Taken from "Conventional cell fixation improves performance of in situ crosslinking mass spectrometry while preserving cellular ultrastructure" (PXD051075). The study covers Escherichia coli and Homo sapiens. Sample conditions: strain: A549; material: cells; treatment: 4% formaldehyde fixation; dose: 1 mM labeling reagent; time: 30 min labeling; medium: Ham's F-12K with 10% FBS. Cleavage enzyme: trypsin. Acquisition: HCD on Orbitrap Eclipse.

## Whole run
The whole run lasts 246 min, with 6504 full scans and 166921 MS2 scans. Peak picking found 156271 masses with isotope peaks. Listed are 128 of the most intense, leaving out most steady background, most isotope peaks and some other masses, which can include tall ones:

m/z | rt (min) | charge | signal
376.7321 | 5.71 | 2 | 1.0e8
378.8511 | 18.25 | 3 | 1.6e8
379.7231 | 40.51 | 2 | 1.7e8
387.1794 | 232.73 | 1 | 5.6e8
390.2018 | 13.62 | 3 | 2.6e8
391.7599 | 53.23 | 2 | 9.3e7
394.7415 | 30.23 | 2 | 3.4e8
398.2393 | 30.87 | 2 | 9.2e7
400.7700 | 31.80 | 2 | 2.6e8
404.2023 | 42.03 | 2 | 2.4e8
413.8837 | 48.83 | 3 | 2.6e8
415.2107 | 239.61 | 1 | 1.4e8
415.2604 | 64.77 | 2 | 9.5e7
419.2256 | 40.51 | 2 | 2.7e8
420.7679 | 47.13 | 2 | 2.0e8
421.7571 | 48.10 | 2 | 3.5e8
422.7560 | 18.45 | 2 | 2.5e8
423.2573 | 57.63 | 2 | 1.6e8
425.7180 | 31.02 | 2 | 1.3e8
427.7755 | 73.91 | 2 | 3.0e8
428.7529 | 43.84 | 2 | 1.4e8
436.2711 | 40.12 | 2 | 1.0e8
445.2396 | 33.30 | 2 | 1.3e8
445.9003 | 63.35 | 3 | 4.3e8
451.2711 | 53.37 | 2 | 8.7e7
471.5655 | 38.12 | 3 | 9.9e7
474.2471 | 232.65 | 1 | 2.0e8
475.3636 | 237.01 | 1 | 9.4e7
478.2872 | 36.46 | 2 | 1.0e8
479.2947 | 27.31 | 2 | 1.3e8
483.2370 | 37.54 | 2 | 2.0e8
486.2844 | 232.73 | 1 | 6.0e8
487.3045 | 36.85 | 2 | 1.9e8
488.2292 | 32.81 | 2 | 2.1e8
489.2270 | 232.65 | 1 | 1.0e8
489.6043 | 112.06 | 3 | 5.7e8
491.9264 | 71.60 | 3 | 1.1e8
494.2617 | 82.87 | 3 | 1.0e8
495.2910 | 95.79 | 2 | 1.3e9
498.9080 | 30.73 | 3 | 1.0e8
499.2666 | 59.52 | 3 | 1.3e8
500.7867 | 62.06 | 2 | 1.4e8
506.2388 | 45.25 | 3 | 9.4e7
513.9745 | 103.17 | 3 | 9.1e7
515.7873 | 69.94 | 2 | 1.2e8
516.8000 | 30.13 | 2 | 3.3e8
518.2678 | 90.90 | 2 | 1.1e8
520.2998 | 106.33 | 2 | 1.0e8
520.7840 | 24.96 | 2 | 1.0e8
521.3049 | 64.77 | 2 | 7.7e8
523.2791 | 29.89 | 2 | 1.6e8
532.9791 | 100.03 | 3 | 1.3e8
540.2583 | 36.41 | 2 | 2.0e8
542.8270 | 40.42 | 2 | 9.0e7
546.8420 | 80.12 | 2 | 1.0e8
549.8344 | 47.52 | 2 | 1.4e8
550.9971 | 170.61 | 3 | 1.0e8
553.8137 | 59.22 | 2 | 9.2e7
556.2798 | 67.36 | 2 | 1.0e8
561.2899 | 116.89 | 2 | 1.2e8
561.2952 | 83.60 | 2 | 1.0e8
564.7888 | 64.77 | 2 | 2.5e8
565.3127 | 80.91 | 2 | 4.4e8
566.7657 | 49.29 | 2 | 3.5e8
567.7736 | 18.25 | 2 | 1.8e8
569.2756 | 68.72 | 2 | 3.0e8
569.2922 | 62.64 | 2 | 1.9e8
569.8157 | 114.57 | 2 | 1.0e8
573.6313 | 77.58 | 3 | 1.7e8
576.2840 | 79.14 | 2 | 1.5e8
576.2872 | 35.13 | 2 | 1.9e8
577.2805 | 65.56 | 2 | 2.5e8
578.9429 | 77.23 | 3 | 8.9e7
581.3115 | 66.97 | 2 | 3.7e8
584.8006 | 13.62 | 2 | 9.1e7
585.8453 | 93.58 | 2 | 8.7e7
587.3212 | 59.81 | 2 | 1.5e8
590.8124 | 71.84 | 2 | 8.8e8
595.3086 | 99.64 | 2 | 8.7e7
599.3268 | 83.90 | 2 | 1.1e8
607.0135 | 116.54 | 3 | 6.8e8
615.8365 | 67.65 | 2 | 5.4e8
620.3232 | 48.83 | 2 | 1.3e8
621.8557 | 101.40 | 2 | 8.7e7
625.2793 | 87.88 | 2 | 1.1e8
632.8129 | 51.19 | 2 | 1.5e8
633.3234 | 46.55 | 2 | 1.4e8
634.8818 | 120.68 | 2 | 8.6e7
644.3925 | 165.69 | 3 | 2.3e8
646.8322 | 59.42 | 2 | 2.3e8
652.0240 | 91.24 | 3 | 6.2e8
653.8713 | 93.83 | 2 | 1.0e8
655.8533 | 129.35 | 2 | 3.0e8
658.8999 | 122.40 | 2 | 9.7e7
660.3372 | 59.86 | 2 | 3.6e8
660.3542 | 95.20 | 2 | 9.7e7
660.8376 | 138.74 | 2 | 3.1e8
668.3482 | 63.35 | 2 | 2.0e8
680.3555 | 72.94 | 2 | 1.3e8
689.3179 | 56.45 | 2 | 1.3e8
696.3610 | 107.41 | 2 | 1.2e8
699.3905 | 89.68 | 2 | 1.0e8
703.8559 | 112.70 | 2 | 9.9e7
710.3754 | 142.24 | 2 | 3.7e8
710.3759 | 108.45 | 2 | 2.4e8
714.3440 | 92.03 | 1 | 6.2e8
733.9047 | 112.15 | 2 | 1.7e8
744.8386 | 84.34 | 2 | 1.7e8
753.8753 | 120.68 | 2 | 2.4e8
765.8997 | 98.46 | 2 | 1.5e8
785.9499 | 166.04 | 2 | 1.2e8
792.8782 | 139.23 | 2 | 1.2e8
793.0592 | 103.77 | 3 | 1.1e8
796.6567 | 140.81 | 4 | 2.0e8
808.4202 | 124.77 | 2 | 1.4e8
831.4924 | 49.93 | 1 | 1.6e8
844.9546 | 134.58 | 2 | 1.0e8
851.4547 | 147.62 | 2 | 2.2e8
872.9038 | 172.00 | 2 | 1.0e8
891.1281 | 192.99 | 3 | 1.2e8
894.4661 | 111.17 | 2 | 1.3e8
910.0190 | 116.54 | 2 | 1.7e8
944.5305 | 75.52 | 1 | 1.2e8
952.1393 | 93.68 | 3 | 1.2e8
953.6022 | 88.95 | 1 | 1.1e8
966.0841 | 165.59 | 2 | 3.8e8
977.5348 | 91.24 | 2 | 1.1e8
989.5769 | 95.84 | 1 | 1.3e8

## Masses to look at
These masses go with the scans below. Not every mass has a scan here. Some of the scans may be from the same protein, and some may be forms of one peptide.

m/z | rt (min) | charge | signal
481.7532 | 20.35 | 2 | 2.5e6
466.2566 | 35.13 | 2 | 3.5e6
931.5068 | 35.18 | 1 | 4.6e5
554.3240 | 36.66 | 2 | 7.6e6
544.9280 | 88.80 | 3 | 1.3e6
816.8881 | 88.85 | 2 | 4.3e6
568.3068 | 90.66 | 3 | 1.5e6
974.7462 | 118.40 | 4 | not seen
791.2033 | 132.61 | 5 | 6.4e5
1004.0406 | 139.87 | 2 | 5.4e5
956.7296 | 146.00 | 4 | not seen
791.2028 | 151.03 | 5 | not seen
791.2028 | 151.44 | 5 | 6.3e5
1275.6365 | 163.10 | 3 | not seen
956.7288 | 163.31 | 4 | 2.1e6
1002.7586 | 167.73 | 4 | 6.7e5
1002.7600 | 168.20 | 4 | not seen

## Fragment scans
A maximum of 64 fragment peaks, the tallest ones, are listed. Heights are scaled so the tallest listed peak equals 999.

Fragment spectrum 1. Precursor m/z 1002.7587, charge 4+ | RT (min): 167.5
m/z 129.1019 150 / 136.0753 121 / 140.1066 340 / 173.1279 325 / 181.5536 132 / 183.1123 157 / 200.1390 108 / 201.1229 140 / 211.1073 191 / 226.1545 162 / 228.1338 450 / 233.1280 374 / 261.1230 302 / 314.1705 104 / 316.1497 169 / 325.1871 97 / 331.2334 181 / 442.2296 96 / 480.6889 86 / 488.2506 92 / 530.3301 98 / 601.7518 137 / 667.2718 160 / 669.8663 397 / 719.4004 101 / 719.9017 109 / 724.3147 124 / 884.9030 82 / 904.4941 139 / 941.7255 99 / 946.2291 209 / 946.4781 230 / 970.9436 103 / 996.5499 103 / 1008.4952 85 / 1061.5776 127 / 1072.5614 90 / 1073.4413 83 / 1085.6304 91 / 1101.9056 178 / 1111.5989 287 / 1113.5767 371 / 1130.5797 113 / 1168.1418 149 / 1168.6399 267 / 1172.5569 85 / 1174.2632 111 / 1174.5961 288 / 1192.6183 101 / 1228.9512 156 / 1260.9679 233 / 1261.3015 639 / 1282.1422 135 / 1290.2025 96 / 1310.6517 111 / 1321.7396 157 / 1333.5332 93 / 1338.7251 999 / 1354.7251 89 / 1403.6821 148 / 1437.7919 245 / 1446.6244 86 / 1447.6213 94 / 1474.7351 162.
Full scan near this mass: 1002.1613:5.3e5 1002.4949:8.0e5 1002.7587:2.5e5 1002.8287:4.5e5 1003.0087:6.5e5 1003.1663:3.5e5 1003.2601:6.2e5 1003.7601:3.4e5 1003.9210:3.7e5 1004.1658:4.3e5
First choice: INPYMSSPC[+57.0215]HIEMILTEK[+56.0262]EQIVPKPEEEVAQK[+56.0262]K
Certainty: 85%
Other contenders: something else (confidence 15%)
From: Large ribosomal subunit protein uL22 (RPL17, P18621)
Assigned peaks:
ion	m/z
y2+	331.2334
y4+	530.3301
y9+	1113.5767
y11+	1338.7251
y11++	669.8663
y12+	1437.7919
y12++	719.4004
y15++	904.4941
y16++	996.5499
y18++	1111.5989
y19++	1168.1418
y21++	1290.2025
y22++	1354.7251
y26+++	1072.5614
y28+++	1130.5797
y29+++	1174.2632
y31+++	1260.9679
b2+	228.1338
b3+	325.1871
b4+	488.2506
y1-H2O+	129.1019
b2-NH3+	211.1073
a2+	200.1390
internal PK	226.1545
internal PY-CO	233.1280
internal PY	261.1230
internal EK[+56.0262]	314.1705
internal K[+56.0262]EQ	442.2296
imm. Y	136.0753
y12++ isotope	719.9017
y19++ isotope	1168.6399
y29+++ isotope	1174.5961
y31+++ isotope	1261.3015

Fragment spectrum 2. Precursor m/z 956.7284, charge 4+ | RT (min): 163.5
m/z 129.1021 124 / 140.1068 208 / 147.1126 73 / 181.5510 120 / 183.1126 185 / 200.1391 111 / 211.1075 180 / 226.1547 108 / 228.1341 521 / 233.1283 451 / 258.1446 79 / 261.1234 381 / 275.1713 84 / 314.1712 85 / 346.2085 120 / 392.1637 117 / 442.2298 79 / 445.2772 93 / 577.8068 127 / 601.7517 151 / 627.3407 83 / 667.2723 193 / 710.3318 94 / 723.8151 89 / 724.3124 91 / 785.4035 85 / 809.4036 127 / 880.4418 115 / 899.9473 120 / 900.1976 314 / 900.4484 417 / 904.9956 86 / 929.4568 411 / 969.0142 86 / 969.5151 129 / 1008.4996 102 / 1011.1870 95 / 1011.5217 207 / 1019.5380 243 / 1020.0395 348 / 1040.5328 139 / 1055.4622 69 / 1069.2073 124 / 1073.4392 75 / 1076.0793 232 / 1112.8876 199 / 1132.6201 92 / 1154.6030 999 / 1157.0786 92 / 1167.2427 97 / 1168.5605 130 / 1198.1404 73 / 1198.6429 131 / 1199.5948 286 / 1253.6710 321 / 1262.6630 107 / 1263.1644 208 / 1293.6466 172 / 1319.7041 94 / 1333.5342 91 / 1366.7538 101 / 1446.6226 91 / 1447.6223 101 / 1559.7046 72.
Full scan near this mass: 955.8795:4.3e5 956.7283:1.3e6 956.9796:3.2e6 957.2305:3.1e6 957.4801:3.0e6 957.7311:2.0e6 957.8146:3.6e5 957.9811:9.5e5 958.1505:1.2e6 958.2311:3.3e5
Against scan 1, this peptide measures about 184.12 Da lighter. Recurring here: scan 1's b2+. Shifted by that mass, divided by the ion's charge: that scan's y2+ to 147.1126 (y1+ here), y4+ to 346.2085 (y3+ here), y9+ to 929.4568 (y8+ here), y11+ to 1154.6030 (y10+ here), y11++ to 577.8068 (y10++ here).
First choice: INPYMSSPC[+57.0215]HIEMILTEK[+56.0262]EQIVPKPEEEVAQK
Certainty: 85%
Other contenders: something else (confidence 15%)
From: Large ribosomal subunit protein uL22 (RPL17, P18621)
Assigned peaks:
ion	m/z
y1+	147.1126
y2+	275.1713
y3+	346.2085
y4+	445.2772
y8+	929.4568
y10+	1154.6030
y10++	577.8068
y11+	1253.6710
y11++	627.3407
y12+	1366.7538
y16++	969.0142
y17++	1019.5380
y18++	1076.0793
y19++	1132.6201
y20++	1198.1404
y21++	1262.6630
y25+++	1011.1870
y27+++	1069.2073
y28+++	1112.8876
y29+++	1167.2427
y30+++	1199.5948
y30++++	899.9473
b2+	228.1341
y1-H2O+	129.1021
y2-NH3+	258.1446
y9-NH3+	1040.5328
b2-NH3+	211.1075
a2+	200.1391
internal PK	226.1547
internal PY-CO	233.1283
internal PY	261.1234
internal EK[+56.0262]	314.1712
internal PYM	392.1637
internal K[+56.0262]EQ	442.2298
internal PKPEEE	710.3318
y30++++ isotope	900.1976
y30++++ 2nd isotope	900.4484
y16++ isotope	969.5151
y25+++ isotope	1011.5217
y17++ isotope	1020.0395
y20++ isotope	1198.6429
y21++ isotope	1263.1644

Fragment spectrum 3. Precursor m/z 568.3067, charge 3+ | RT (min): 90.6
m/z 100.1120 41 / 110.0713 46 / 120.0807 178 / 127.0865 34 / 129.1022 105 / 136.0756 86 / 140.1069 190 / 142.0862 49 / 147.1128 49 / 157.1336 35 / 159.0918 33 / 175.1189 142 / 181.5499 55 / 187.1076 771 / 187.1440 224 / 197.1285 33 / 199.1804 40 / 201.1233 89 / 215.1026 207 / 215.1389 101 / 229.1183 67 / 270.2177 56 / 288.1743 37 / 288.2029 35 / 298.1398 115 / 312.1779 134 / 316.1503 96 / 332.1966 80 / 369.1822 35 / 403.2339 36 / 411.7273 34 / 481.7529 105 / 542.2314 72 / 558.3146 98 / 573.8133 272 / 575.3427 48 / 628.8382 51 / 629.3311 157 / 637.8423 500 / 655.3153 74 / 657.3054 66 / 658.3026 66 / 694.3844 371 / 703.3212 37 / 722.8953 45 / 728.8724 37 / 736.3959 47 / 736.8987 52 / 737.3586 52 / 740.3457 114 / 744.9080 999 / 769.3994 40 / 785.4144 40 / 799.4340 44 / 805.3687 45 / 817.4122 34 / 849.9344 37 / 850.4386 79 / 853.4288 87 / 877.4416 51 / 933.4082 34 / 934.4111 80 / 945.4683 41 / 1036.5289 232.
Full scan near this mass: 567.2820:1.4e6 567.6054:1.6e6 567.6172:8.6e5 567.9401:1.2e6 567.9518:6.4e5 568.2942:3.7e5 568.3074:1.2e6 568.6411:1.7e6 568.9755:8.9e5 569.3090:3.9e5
First choice: DVTLQK[+56.0262]QC[+57.0215]VPFRR
Certainty: 90%
Other contenders: none found
From: Large ribosomal subunit protein uL22 (RPL17, P18621)
Assigned peaks:
ion	m/z
y1+	175.1189
y4+	575.3427
y4++	288.1743
y7++	481.7529
y8++	573.8133
y9++	637.8423
y10++	694.3844
y11++	744.9080
b2+	215.1026
b3+	316.1503
y4-NH3+	558.3146
y6-NH3+	817.4122
y7-NH3+	945.4683
y9-NH3++	629.3311
y11-NH3++	736.3959
b3-H2O+	298.1398
a2+	187.1076
internal TL-CO	187.1440
internal VP	197.1285
internal VT	201.1233
internal TL	215.1389
imm. F	120.0807
y11-NH3++ isotope	736.8987

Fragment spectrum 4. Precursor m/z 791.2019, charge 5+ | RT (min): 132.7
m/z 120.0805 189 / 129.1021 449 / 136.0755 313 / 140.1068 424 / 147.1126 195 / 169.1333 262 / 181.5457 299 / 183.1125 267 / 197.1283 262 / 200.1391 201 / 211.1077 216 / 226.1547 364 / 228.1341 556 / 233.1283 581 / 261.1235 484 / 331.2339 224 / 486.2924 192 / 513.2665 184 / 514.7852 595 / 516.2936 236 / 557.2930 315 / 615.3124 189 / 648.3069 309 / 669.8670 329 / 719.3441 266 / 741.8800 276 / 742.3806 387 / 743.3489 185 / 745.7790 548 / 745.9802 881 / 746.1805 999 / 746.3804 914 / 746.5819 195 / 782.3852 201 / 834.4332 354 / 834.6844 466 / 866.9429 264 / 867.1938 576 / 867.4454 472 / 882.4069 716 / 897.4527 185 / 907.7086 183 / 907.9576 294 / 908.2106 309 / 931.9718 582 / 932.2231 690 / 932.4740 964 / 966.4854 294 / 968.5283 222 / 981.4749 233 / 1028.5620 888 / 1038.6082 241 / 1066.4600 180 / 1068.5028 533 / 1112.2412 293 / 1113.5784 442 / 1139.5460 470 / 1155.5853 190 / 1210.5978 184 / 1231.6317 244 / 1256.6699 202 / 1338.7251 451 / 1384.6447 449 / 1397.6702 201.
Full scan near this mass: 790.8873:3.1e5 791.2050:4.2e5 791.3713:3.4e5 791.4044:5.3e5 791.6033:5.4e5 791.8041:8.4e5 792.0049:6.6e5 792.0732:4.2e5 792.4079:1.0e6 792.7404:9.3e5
First choice: INPYMSSPC[+57.0215]HIEMILTEKEQIVPKPEEEVAQK[+56.0262]K
Certainty: 35%
Other contenders: something else (confidence 65%)
From: Large ribosomal subunit protein uL22 (RPL17, P18621), if the peptide is right
Assigned peaks:
ion	m/z
y1+	147.1126
y2+	331.2339
y9+	1113.5784
y9++	557.2930
y11+	1338.7251
y11++	669.8670
y29+++	1155.5853
y31^5	745.7790
b2+	228.1341
y1-H2O+	129.1021
b2-NH3+	211.1077
a2+	200.1391
imm. Y	136.0755
y31^5 isotope	745.9802
y31^5 2nd isotope	746.1805
y31^5 3rd isotope	746.3804

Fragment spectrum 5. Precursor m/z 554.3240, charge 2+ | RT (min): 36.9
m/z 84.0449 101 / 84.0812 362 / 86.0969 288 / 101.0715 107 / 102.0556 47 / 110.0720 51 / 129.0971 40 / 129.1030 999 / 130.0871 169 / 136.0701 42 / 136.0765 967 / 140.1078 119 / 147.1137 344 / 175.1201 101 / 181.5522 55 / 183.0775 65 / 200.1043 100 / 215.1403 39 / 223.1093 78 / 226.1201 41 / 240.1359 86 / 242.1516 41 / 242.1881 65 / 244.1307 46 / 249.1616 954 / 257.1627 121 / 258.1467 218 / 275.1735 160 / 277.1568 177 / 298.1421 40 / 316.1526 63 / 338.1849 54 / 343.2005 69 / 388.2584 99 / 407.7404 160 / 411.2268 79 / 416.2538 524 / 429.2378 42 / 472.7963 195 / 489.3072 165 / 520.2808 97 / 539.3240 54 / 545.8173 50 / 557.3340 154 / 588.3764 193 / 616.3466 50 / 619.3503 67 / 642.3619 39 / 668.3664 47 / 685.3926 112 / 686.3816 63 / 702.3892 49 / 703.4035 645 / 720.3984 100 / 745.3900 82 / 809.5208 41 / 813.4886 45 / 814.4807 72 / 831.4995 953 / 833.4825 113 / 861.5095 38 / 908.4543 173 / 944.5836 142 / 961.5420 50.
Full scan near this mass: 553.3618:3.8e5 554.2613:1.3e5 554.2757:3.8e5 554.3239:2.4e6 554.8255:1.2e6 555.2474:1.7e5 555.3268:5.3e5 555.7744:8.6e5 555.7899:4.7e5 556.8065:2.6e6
First choice: YLKDVTLQK
Certainty: 99%
Other contenders: none found
From: Large ribosomal subunit protein uL22 (RPL17, P18621)
Assigned peaks:
ion	m/z
y1+	147.1137
y2+	275.1735
y3+	388.2584
y4+	489.3072
y5+	588.3764
y6+	703.4035
y7+	831.4995
y7++	416.2538
y8+	944.5836
y8++	472.7963
b2+	277.1568
b4+	520.2808
b5+	619.3503
b6+	720.3984
b7+	833.4825
b8+	961.5420
y1-H2O+	129.1030
y1-NH3+	130.0871
y2-H2O+	257.1627
y2-NH3+	258.1467
y6-H2O+	685.3926
y6-NH3+	686.3816
y6-H2O++	343.2005
y7-H2O+	813.4886
y7-NH3+	814.4807
y7-NH3++	407.7404
b6-H2O+	702.3892
a2+	249.1616
p-NH3++	545.8173
internal TL	215.1403
internal LQ	242.1516
internal LK	242.1881
internal KD	244.1307
internal DVT-H2O	298.1421
internal DVT	316.1526
internal DVTL	429.2378
imm. Q-NH3	84.0449
imm. K-NH3	84.0812
imm. L/I	86.0969
imm. Q	101.0715
imm. Y	136.0765

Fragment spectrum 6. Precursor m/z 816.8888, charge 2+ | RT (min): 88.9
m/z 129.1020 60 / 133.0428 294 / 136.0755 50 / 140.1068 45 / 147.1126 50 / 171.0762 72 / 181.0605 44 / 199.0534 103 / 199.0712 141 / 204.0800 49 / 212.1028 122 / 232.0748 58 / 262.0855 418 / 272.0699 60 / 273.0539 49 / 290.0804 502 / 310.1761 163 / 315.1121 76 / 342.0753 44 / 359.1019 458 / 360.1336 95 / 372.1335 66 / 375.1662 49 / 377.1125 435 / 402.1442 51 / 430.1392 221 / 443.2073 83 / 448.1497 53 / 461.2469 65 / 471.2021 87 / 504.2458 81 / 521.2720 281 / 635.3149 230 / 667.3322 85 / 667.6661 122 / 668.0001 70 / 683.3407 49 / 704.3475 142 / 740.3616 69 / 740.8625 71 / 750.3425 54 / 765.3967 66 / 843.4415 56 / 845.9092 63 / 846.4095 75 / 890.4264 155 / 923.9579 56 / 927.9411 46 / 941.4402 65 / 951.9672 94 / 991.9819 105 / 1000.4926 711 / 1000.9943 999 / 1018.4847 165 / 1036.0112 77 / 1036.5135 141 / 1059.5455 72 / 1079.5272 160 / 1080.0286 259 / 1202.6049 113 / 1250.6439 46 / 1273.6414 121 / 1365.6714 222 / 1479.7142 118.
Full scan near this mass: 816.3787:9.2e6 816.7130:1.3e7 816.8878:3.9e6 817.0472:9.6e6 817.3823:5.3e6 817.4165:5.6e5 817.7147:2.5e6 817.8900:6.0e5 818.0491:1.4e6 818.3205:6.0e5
First choice: C[+57.0215]AQAK[+56.0262]QWGWTQGR
Certainty: 75%
Other contenders: something else (confidence 25%)
From: Large ribosomal subunit protein uL22 (RPL17, P18621), if the peptide is right
Assigned peaks:
ion	m/z
y4+	461.2469
y6+	704.3475
y7+	890.4264
y8+	1018.4847
y9+	1202.6049
y10+	1273.6414
b2+	232.0748
b3+	360.1336
a1+	133.0428
a2+	204.0800

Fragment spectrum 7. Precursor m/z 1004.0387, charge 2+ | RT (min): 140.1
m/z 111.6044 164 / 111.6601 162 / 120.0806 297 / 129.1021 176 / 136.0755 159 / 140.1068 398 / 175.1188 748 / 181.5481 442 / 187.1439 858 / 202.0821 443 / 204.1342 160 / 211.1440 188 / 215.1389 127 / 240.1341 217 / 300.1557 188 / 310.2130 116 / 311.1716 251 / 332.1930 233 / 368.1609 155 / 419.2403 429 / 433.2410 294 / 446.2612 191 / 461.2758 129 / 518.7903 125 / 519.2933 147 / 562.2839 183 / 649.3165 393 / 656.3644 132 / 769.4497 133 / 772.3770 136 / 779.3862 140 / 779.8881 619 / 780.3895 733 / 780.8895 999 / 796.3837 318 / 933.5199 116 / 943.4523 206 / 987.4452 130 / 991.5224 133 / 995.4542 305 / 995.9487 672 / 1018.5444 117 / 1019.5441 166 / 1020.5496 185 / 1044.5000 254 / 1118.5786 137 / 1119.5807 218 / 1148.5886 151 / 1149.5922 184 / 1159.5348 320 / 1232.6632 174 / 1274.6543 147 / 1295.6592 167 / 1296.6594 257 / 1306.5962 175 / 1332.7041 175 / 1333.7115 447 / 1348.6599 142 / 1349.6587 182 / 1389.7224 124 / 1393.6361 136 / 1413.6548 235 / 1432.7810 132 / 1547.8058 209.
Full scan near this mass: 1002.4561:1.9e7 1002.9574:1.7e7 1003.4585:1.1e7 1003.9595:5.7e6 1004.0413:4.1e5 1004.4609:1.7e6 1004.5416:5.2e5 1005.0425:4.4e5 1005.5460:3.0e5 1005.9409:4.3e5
First choice: no confident match

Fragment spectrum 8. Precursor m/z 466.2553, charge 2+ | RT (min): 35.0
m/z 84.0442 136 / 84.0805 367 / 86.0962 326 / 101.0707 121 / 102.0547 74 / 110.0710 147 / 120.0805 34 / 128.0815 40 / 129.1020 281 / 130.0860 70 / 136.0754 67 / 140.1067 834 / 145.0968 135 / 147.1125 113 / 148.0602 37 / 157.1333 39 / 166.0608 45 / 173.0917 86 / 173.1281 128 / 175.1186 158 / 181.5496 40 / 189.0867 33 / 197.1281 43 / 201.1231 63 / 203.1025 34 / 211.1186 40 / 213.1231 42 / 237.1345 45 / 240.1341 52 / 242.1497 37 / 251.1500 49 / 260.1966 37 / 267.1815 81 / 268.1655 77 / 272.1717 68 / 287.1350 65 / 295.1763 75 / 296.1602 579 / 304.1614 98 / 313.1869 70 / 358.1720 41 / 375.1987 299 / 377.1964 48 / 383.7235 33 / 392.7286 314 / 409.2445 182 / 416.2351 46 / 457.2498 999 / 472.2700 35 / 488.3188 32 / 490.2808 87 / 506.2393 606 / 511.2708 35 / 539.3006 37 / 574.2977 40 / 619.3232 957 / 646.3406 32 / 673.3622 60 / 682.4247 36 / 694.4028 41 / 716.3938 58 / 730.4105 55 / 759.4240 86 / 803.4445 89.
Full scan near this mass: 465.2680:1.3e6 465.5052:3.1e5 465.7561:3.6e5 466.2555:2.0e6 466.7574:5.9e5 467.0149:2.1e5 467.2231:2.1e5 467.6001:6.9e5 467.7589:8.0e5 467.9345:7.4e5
First choice: QK[+56.0262]LMARE
Certainty: 90%
Other contenders: none found
From: Large ribosomal subunit protein uL22 (RPL17, P18621)
Assigned peaks:
ion	m/z
y1+	148.0602
y2+	304.1614
y3+	375.1987
y4+	506.2393
y5+	619.3232
y6+	803.4445
b2+	313.1869
b6++	392.7286
y2-NH3+	287.1350
y3-NH3+	358.1720
b2-H2O+	295.1763
b2-NH3+	296.1602
b3-NH3+	409.2445
b4-H2O+	539.3006
b6-H2O++	383.7235
a1+	101.0707
p-H2O++	457.2498
internal LMAR	472.2700
imm. E-H2O	84.0442
imm. L/I	86.0962
imm. E	102.0547

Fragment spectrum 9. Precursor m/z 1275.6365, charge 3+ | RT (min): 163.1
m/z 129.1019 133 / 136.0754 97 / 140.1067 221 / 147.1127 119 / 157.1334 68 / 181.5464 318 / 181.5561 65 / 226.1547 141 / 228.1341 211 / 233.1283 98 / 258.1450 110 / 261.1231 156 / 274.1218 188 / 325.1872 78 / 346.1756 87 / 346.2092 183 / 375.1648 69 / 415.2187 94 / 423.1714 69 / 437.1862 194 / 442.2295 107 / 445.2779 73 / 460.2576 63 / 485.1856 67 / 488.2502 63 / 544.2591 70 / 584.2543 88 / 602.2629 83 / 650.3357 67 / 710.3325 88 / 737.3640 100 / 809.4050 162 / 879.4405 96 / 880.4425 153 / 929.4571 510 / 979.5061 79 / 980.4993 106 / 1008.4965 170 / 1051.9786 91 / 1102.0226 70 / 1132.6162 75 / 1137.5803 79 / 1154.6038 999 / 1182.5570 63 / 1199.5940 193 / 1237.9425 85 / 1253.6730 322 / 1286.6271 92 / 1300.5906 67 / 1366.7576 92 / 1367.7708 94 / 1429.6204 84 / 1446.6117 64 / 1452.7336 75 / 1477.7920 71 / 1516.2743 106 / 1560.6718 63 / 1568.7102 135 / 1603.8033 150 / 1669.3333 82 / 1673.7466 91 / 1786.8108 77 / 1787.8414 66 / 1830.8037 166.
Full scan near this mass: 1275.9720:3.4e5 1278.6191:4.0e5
Against scan 2, the neutral mass is about 1.00 Da heavier. Shared peaks include that scan's b2+, y1+, y3+, y4+, y8+, y10+, y11+ and y12+.
First choice: INPYMSSPC[+57.0215]HIEMILTEK[+57.0215]EQIVPKPEEEVAQK
Certainty: 60%
Other contenders: INPYMSSPC[+57.0215]HIEMILTEKE[+57.0215]QIVPKPEEEVAQK (confidence 5%); INPYMSSPC[+57.0215]HIEMILTE[+57.0215]KEQIVPKPEEEVAQK (confidence 5%); something else (confidence 30%)
From: Large ribosomal subunit protein uL22 (RPL17, P18621), if the peptide is right
Assigned peaks under the best match:
ion	m/z
y1+	147.1127
y3+	346.2092
y4+	445.2779
y8+	929.4571
y10+	1154.6038
y11+	1253.6730
y12+	1366.7576
y27++	1603.8033
y28++	1669.3333
y31+++	1237.9425
b2+	228.1341
b3+	325.1872
b4+	488.2502
b11+	1300.5906
b12+	1429.6204
b13+	1560.6718
b14+	1673.7466
b21++	1286.6271
y1-H2O+	129.1019
y2-NH3+	258.1450
y10-NH3+	1137.5803
y13-NH3+	1477.7920
b5-NH3+	602.2629
a4+	460.2576
internal PK	226.1547
internal PY-CO	233.1283
internal PY	261.1231
internal NPY	375.1648
internal PEEE	485.1856
internal PEEEV	584.2543
internal PKPEEE	710.3325
imm. Y	136.0754
y12+ isotope	1367.7708

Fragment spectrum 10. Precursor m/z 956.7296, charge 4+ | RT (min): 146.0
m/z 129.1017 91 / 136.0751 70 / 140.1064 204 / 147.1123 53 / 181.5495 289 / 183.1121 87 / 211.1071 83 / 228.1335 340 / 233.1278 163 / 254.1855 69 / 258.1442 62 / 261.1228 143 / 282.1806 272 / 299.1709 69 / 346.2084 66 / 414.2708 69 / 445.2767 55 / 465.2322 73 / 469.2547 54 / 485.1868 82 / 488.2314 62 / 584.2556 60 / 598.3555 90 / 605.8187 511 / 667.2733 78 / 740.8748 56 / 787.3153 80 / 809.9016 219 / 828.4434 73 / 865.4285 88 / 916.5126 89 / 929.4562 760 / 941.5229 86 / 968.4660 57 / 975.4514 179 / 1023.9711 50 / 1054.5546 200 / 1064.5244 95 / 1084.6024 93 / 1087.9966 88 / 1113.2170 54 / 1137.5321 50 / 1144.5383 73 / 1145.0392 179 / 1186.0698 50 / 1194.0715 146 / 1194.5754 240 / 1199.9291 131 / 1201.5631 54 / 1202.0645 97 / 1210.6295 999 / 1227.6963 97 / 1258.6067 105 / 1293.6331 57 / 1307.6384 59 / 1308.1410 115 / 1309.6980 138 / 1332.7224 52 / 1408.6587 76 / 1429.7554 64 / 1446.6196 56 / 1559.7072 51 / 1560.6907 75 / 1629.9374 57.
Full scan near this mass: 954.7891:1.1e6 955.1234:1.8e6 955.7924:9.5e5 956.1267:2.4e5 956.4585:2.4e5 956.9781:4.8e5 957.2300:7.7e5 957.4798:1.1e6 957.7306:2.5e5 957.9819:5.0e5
First choice: INPYMSSPC[+57.0215]HIEMILTEKEQIVPK[+56.0262]PEEEVAQK
Certainty: 40%
Other contenders: something else (confidence 60%)
From: Large ribosomal subunit protein uL22 (RPL17, P18621), if the peptide is right
Assigned peaks:
ion	m/z
y1+	147.1123
y3+	346.2084
y4+	445.2767
y8+	929.4562
y8++	465.2322
y10+	1210.6295
y10++	605.8187
y11+	1309.6980
b2+	228.1335
b19++	1137.5321
b20++	1201.5631
b22++	1307.6384
y1-H2O+	129.1017
y2-NH3+	258.1442
b2-NH3+	211.1071
internal PY-CO	233.1278
internal PK[+56.0262]-CO	254.1855
internal PY	261.1228
internal PK[+56.0262]	282.1806
internal VAQ	299.1709
internal PEEE	485.1868
internal TEKE	488.2314
internal PEEEV	584.2556
imm. Y	136.0751
b20++ isotope	1202.0645
b22++ isotope	1308.1410

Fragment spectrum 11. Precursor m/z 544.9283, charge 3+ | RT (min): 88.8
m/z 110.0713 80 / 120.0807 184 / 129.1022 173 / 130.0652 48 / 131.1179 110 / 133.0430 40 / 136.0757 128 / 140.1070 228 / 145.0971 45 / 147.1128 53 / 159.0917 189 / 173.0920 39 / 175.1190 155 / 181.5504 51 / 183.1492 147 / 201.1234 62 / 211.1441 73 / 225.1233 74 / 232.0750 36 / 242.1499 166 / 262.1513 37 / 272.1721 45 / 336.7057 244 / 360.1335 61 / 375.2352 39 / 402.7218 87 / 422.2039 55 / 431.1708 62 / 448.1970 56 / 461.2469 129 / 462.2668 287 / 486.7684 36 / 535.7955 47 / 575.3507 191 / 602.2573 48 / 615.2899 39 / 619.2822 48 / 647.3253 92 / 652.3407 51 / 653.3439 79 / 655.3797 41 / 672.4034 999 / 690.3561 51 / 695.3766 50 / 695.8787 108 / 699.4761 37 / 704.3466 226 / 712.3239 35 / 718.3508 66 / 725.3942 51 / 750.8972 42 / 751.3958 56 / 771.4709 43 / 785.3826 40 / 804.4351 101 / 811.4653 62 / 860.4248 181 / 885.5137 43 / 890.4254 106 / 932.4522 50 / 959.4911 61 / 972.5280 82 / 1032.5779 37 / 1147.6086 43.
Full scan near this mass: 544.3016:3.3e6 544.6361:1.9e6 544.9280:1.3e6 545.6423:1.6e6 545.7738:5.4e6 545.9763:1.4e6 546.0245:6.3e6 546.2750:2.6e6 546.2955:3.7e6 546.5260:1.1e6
First choice: C[+57.0215]AQAK[+56.0262]QWGWTQGR
Certainty: 90%
Other contenders: none found
From: Large ribosomal subunit protein uL22 (RPL17, P18621)
Assigned peaks:
ion	m/z
y1+	175.1190
y4+	461.2469
y5+	647.3253
y6+	704.3466
y7+	890.4254
b2+	232.0750
b3+	360.1335
b4+	431.1708
b5+	615.2899
a1+	133.0430
imm. W	159.0917

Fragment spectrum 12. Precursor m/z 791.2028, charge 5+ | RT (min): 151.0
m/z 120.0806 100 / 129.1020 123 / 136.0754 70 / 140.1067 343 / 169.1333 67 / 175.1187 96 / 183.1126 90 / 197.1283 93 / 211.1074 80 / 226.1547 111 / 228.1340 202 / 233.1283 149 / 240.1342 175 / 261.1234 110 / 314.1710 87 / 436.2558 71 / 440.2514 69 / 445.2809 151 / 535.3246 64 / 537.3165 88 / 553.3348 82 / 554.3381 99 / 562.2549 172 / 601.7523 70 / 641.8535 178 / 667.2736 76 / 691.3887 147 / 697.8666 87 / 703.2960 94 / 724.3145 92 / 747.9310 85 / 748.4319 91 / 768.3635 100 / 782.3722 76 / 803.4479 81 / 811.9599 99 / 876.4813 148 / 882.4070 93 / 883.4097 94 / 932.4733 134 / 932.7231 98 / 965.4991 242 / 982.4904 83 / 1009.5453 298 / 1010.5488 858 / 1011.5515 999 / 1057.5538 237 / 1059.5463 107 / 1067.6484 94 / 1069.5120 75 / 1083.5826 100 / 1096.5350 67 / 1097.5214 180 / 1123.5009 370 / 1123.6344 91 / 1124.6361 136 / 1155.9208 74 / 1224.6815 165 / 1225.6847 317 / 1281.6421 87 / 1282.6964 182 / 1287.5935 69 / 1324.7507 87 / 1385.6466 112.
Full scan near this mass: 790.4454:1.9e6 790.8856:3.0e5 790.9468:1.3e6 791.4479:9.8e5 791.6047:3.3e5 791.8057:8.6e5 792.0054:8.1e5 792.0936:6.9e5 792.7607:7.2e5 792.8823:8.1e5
First choice: INPYMSSPC[+57.0215]HIEMILTEK[+56.0262]EQIVPKPEEEVAQKK
Certainty: 35%
Other contenders: something else (confidence 65%)
From: Large ribosomal subunit protein uL22 (RPL17, P18621), if the peptide is right
Assigned peaks:
ion	m/z
y9+	1057.5538
y11+	1282.6964
y11++	641.8535
y12++	691.3887
y13++	747.9310
y14++	811.9599
y15++	876.4813
y18++	1083.5826
b2+	228.1340
y1-H2O+	129.1020
y14-NH3++	803.4479
b2-NH3+	211.1074
imm. Y	136.0754
y13++ isotope	748.4319

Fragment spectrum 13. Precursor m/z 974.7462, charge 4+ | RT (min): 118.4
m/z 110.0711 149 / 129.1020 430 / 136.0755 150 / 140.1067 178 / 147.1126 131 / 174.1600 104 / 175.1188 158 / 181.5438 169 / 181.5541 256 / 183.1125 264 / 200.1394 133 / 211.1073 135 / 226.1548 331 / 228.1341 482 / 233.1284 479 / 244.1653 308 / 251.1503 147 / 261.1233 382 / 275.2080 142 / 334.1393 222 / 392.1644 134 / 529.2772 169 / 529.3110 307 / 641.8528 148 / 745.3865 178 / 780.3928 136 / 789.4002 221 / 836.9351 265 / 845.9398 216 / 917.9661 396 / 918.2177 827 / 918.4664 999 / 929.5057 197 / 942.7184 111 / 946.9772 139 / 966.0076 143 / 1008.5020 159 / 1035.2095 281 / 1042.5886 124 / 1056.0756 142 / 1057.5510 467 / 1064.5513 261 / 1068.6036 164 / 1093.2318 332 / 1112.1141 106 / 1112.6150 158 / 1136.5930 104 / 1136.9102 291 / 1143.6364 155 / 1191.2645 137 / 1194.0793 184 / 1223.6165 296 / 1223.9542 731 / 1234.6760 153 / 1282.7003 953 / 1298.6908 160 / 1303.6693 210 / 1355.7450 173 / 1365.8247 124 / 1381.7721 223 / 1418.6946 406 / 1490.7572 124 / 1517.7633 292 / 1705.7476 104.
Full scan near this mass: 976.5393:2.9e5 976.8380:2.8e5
Relative to scan 1, the neutral mass is about 112.05 Da lighter. Shared peaks include that scan's b2+. Shifted by that mass, divided by the ion's charge: that scan's y19++ to 1112.1141, y22++ to 1298.6908, y26+++ to 1035.2095, y28+++ to 1093.2318, y29+++ to 1136.9102.
First choice: INPYMSSPC[+57.0215]HIEMILTEKEQIVPKPEEEVAQKK
Certainty: 90%
Other contenders: none found
From: Large ribosomal subunit protein uL22 (RPL17, P18621)
Assigned peaks:
ion	m/z
y1+	147.1126
y2+	275.2080
y9+	1057.5510
y9++	529.2772
y11+	1282.7003
y11++	641.8528
y12+	1381.7721
y19++	1112.1141
y22++	1298.6908
y26+++	1035.2095
y28+++	1093.2318
y29+++	1136.9102
y30+++	1191.2645
y31+++	1223.6165
y31++++	917.9661
b2+	228.1341
y1-H2O+	129.1020
b2-NH3+	211.1073
a2+	200.1394
internal PYM	392.1644
imm. H	110.0711
imm. Y	136.0755
y31++++ isotope	918.2177
y31++++ 2nd isotope	918.4664
y19++ isotope	1112.6150
y31+++ isotope	1223.9542

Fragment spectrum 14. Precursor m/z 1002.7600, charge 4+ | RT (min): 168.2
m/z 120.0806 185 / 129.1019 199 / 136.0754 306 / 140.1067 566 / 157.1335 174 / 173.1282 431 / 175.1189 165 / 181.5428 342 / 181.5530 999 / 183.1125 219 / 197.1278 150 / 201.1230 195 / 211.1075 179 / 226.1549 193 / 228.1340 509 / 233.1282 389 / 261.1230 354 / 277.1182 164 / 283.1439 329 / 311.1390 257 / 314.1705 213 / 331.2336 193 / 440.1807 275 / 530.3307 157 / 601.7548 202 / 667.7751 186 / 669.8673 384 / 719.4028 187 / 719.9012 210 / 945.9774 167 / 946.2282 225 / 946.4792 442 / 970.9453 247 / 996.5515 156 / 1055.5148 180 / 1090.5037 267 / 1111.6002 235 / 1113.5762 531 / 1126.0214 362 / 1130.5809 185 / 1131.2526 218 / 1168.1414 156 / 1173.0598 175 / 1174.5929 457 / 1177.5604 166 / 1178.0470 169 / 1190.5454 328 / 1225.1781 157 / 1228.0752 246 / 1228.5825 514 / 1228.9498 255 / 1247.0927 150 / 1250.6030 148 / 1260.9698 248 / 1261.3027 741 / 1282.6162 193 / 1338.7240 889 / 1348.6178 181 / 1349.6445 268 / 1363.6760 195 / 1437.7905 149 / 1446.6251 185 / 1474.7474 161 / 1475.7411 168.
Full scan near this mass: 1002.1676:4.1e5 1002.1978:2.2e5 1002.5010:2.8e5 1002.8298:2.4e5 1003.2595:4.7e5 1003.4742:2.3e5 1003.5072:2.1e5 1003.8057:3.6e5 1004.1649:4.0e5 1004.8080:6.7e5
First choice: INPYMSSPC[+57.0215]HIEMILTEK[+56.0262]EQIVPKPEEEVAQK[+56.0262]K
Certainty: 35%
Other contenders: something else (confidence 65%)
From: Large ribosomal subunit protein uL22 (RPL17, P18621), if the peptide is right
Assigned peaks:
ion	m/z
y2+	331.2336
y4+	530.3307
y9+	1113.5762
y11+	1338.7240
y11++	669.8673
y12+	1437.7905
y12++	719.4028
y16++	996.5515
y18++	1111.6002
y19++	1168.1414
y28+++	1130.5809
y31+++	1260.9698
y31++++	945.9774
b2+	228.1340
y1-H2O+	129.1019
b2-NH3+	211.1075
imm. Y	136.0754
y12++ isotope	719.9012
y31++++ isotope	946.2282
y31++++ 2nd isotope	946.4792
y31+++ isotope	1261.3027

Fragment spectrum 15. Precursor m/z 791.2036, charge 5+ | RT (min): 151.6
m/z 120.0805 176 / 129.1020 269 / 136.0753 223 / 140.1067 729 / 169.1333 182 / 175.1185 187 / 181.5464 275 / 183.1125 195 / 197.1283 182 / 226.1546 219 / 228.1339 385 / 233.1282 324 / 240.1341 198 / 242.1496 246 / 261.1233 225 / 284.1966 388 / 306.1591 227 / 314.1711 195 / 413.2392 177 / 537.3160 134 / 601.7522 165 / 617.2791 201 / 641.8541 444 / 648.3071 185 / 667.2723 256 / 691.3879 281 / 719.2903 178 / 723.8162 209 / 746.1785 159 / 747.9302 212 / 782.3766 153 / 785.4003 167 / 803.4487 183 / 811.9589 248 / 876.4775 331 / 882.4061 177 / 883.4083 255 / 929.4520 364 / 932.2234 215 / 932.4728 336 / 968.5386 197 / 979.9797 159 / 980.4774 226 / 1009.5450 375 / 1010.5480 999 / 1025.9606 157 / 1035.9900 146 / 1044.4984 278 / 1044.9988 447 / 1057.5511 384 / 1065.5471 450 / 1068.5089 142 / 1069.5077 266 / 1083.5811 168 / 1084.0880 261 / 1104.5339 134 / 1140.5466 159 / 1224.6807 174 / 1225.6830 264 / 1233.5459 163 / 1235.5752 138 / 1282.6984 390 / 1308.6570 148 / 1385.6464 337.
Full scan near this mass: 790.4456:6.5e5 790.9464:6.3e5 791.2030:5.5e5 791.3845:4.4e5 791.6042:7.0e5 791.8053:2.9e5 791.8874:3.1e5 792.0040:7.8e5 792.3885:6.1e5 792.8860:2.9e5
First choice: INPYMSSPC[+57.0215]HIEMILTEK[+56.0262]EQIVPKPEEEVAQKK
Certainty: 40%
Other contenders: something else (confidence 60%)
From: Large ribosomal subunit protein uL22 (RPL17, P18621), if the peptide is right
Assigned peaks:
ion	m/z
y9+	1057.5511
y11+	1282.6984
y11++	641.8541
y12++	691.3879
y13++	747.9302
y14++	811.9589
y15++	876.4775
y16++	968.5386
y18++	1083.5811
b2+	228.1339
y1-H2O+	129.1020
y14-NH3++	803.4487
imm. Y	136.0753
y18++ isotope	1084.0880

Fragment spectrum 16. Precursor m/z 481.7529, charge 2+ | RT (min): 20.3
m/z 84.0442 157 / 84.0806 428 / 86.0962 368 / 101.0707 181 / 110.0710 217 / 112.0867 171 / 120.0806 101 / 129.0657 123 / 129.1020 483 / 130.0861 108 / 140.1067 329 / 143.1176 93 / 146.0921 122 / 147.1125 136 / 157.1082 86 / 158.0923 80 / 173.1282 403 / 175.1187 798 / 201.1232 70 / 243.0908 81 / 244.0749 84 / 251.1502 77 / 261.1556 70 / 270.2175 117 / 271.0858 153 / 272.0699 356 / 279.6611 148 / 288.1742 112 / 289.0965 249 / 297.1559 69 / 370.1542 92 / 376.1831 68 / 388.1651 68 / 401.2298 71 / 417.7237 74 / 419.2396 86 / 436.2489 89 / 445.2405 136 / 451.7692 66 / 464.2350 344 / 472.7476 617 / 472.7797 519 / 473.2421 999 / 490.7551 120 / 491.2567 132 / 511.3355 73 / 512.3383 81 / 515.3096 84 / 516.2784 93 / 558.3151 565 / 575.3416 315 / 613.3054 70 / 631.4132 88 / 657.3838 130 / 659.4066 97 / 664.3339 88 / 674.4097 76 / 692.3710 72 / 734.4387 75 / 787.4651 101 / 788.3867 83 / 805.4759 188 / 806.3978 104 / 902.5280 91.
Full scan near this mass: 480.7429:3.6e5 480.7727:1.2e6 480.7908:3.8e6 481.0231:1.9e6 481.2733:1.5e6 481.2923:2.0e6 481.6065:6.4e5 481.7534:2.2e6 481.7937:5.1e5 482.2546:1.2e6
Against scan 3, the neutral mass is about 740.41 Da lighter. Recurring here: scan 3's y1+, y4+ and y4++.
First choice: QC[+57.0215]VPFRR
Certainty: 90%
Other contenders: none found
From: Large ribosomal subunit protein uL22 (RPL17, P18621)
Assigned peaks:
ion	m/z
y1+	175.1187
y4+	575.3416
y4++	288.1742
y5+	674.4097
y6++	417.7237
b2+	289.0965
b3+	388.1651
b6+	788.3867
y1-H2O+	157.1082
y1-NH3+	158.0923
y4-NH3+	558.3151
y4-NH3++	279.6611
y5-NH3+	657.3838
b2-H2O+	271.0858
b2-NH3+	272.0699
b3-H2O+	370.1542
a1+	101.0707
p-H2O++	472.7476
p-NH3++	473.2421
internal PFR	401.2298
imm. Q-NH3	84.0442
imm. R-NH3	112.0867
imm. F	120.0806

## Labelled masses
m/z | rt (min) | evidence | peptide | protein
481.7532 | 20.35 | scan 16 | QC[+57.0215]VPFRR | RPL17
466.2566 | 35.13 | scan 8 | QK[+56.0262]LMARE | RPL17
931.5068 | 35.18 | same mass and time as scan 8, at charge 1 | QK[+56.0262]LMARE | RPL17
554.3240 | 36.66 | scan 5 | YLKDVTLQK | RPL17
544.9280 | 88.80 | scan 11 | C[+57.0215]AQAK[+56.0262]QWGWTQGR | RPL17
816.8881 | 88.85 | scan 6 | C[+57.0215]AQAK[+56.0262]QWGWTQGR (uncertain) | RPL17, if the peptide is right
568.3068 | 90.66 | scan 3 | DVTLQK[+56.0262]QC[+57.0215]VPFRR | RPL17
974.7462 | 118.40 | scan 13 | INPYMSSPC[+57.0215]HIEMILTEKEQIVPKPEEEVAQKK | RPL17
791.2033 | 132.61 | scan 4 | INPYMSSPC[+57.0215]HIEMILTEKEQIVPKPEEEVAQK[+56.0262]K (only a guess) | RPL17, if the peptide is right
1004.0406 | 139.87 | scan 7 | unassigned | -
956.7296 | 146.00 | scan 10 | INPYMSSPC[+57.0215]HIEMILTEKEQIVPK[+56.0262]PEEEVAQK (only a guess) | RPL17, if the peptide is right
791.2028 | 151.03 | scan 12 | INPYMSSPC[+57.0215]HIEMILTEK[+56.0262]EQIVPKPEEEVAQKK (only a guess) | RPL17, if the peptide is right
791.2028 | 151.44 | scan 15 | INPYMSSPC[+57.0215]HIEMILTEK[+56.0262]EQIVPKPEEEVAQKK (only a guess) | RPL17, if the peptide is right
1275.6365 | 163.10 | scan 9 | INPYMSSPC[+57.0215]HIEMILTEK[+57.0215]EQIVPKPEEEVAQK (uncertain) | RPL17, if the peptide is right
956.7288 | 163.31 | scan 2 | INPYMSSPC[+57.0215]HIEMILTEK[+56.0262]EQIVPKPEEEVAQK | RPL17
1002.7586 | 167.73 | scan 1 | INPYMSSPC[+57.0215]HIEMILTEK[+56.0262]EQIVPKPEEEVAQK[+56.0262]K | RPL17
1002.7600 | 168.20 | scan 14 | INPYMSSPC[+57.0215]HIEMILTEK[+56.0262]EQIVPKPEEEVAQK[+56.0262]K (only a guess) | RPL17, if the peptide is right

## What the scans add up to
- Scans 1, 2, 3, 5, 8, 11, 13 and 16: 7 peptides of Large ribosomal subunit protein uL22 (RPL17, P18621). These scans cover residues 47-62, 70-82, 136-168 and 178-184 of its 184 residues. Scans 4, 6, 9, 10, 12, 14 and 15 may belong here too.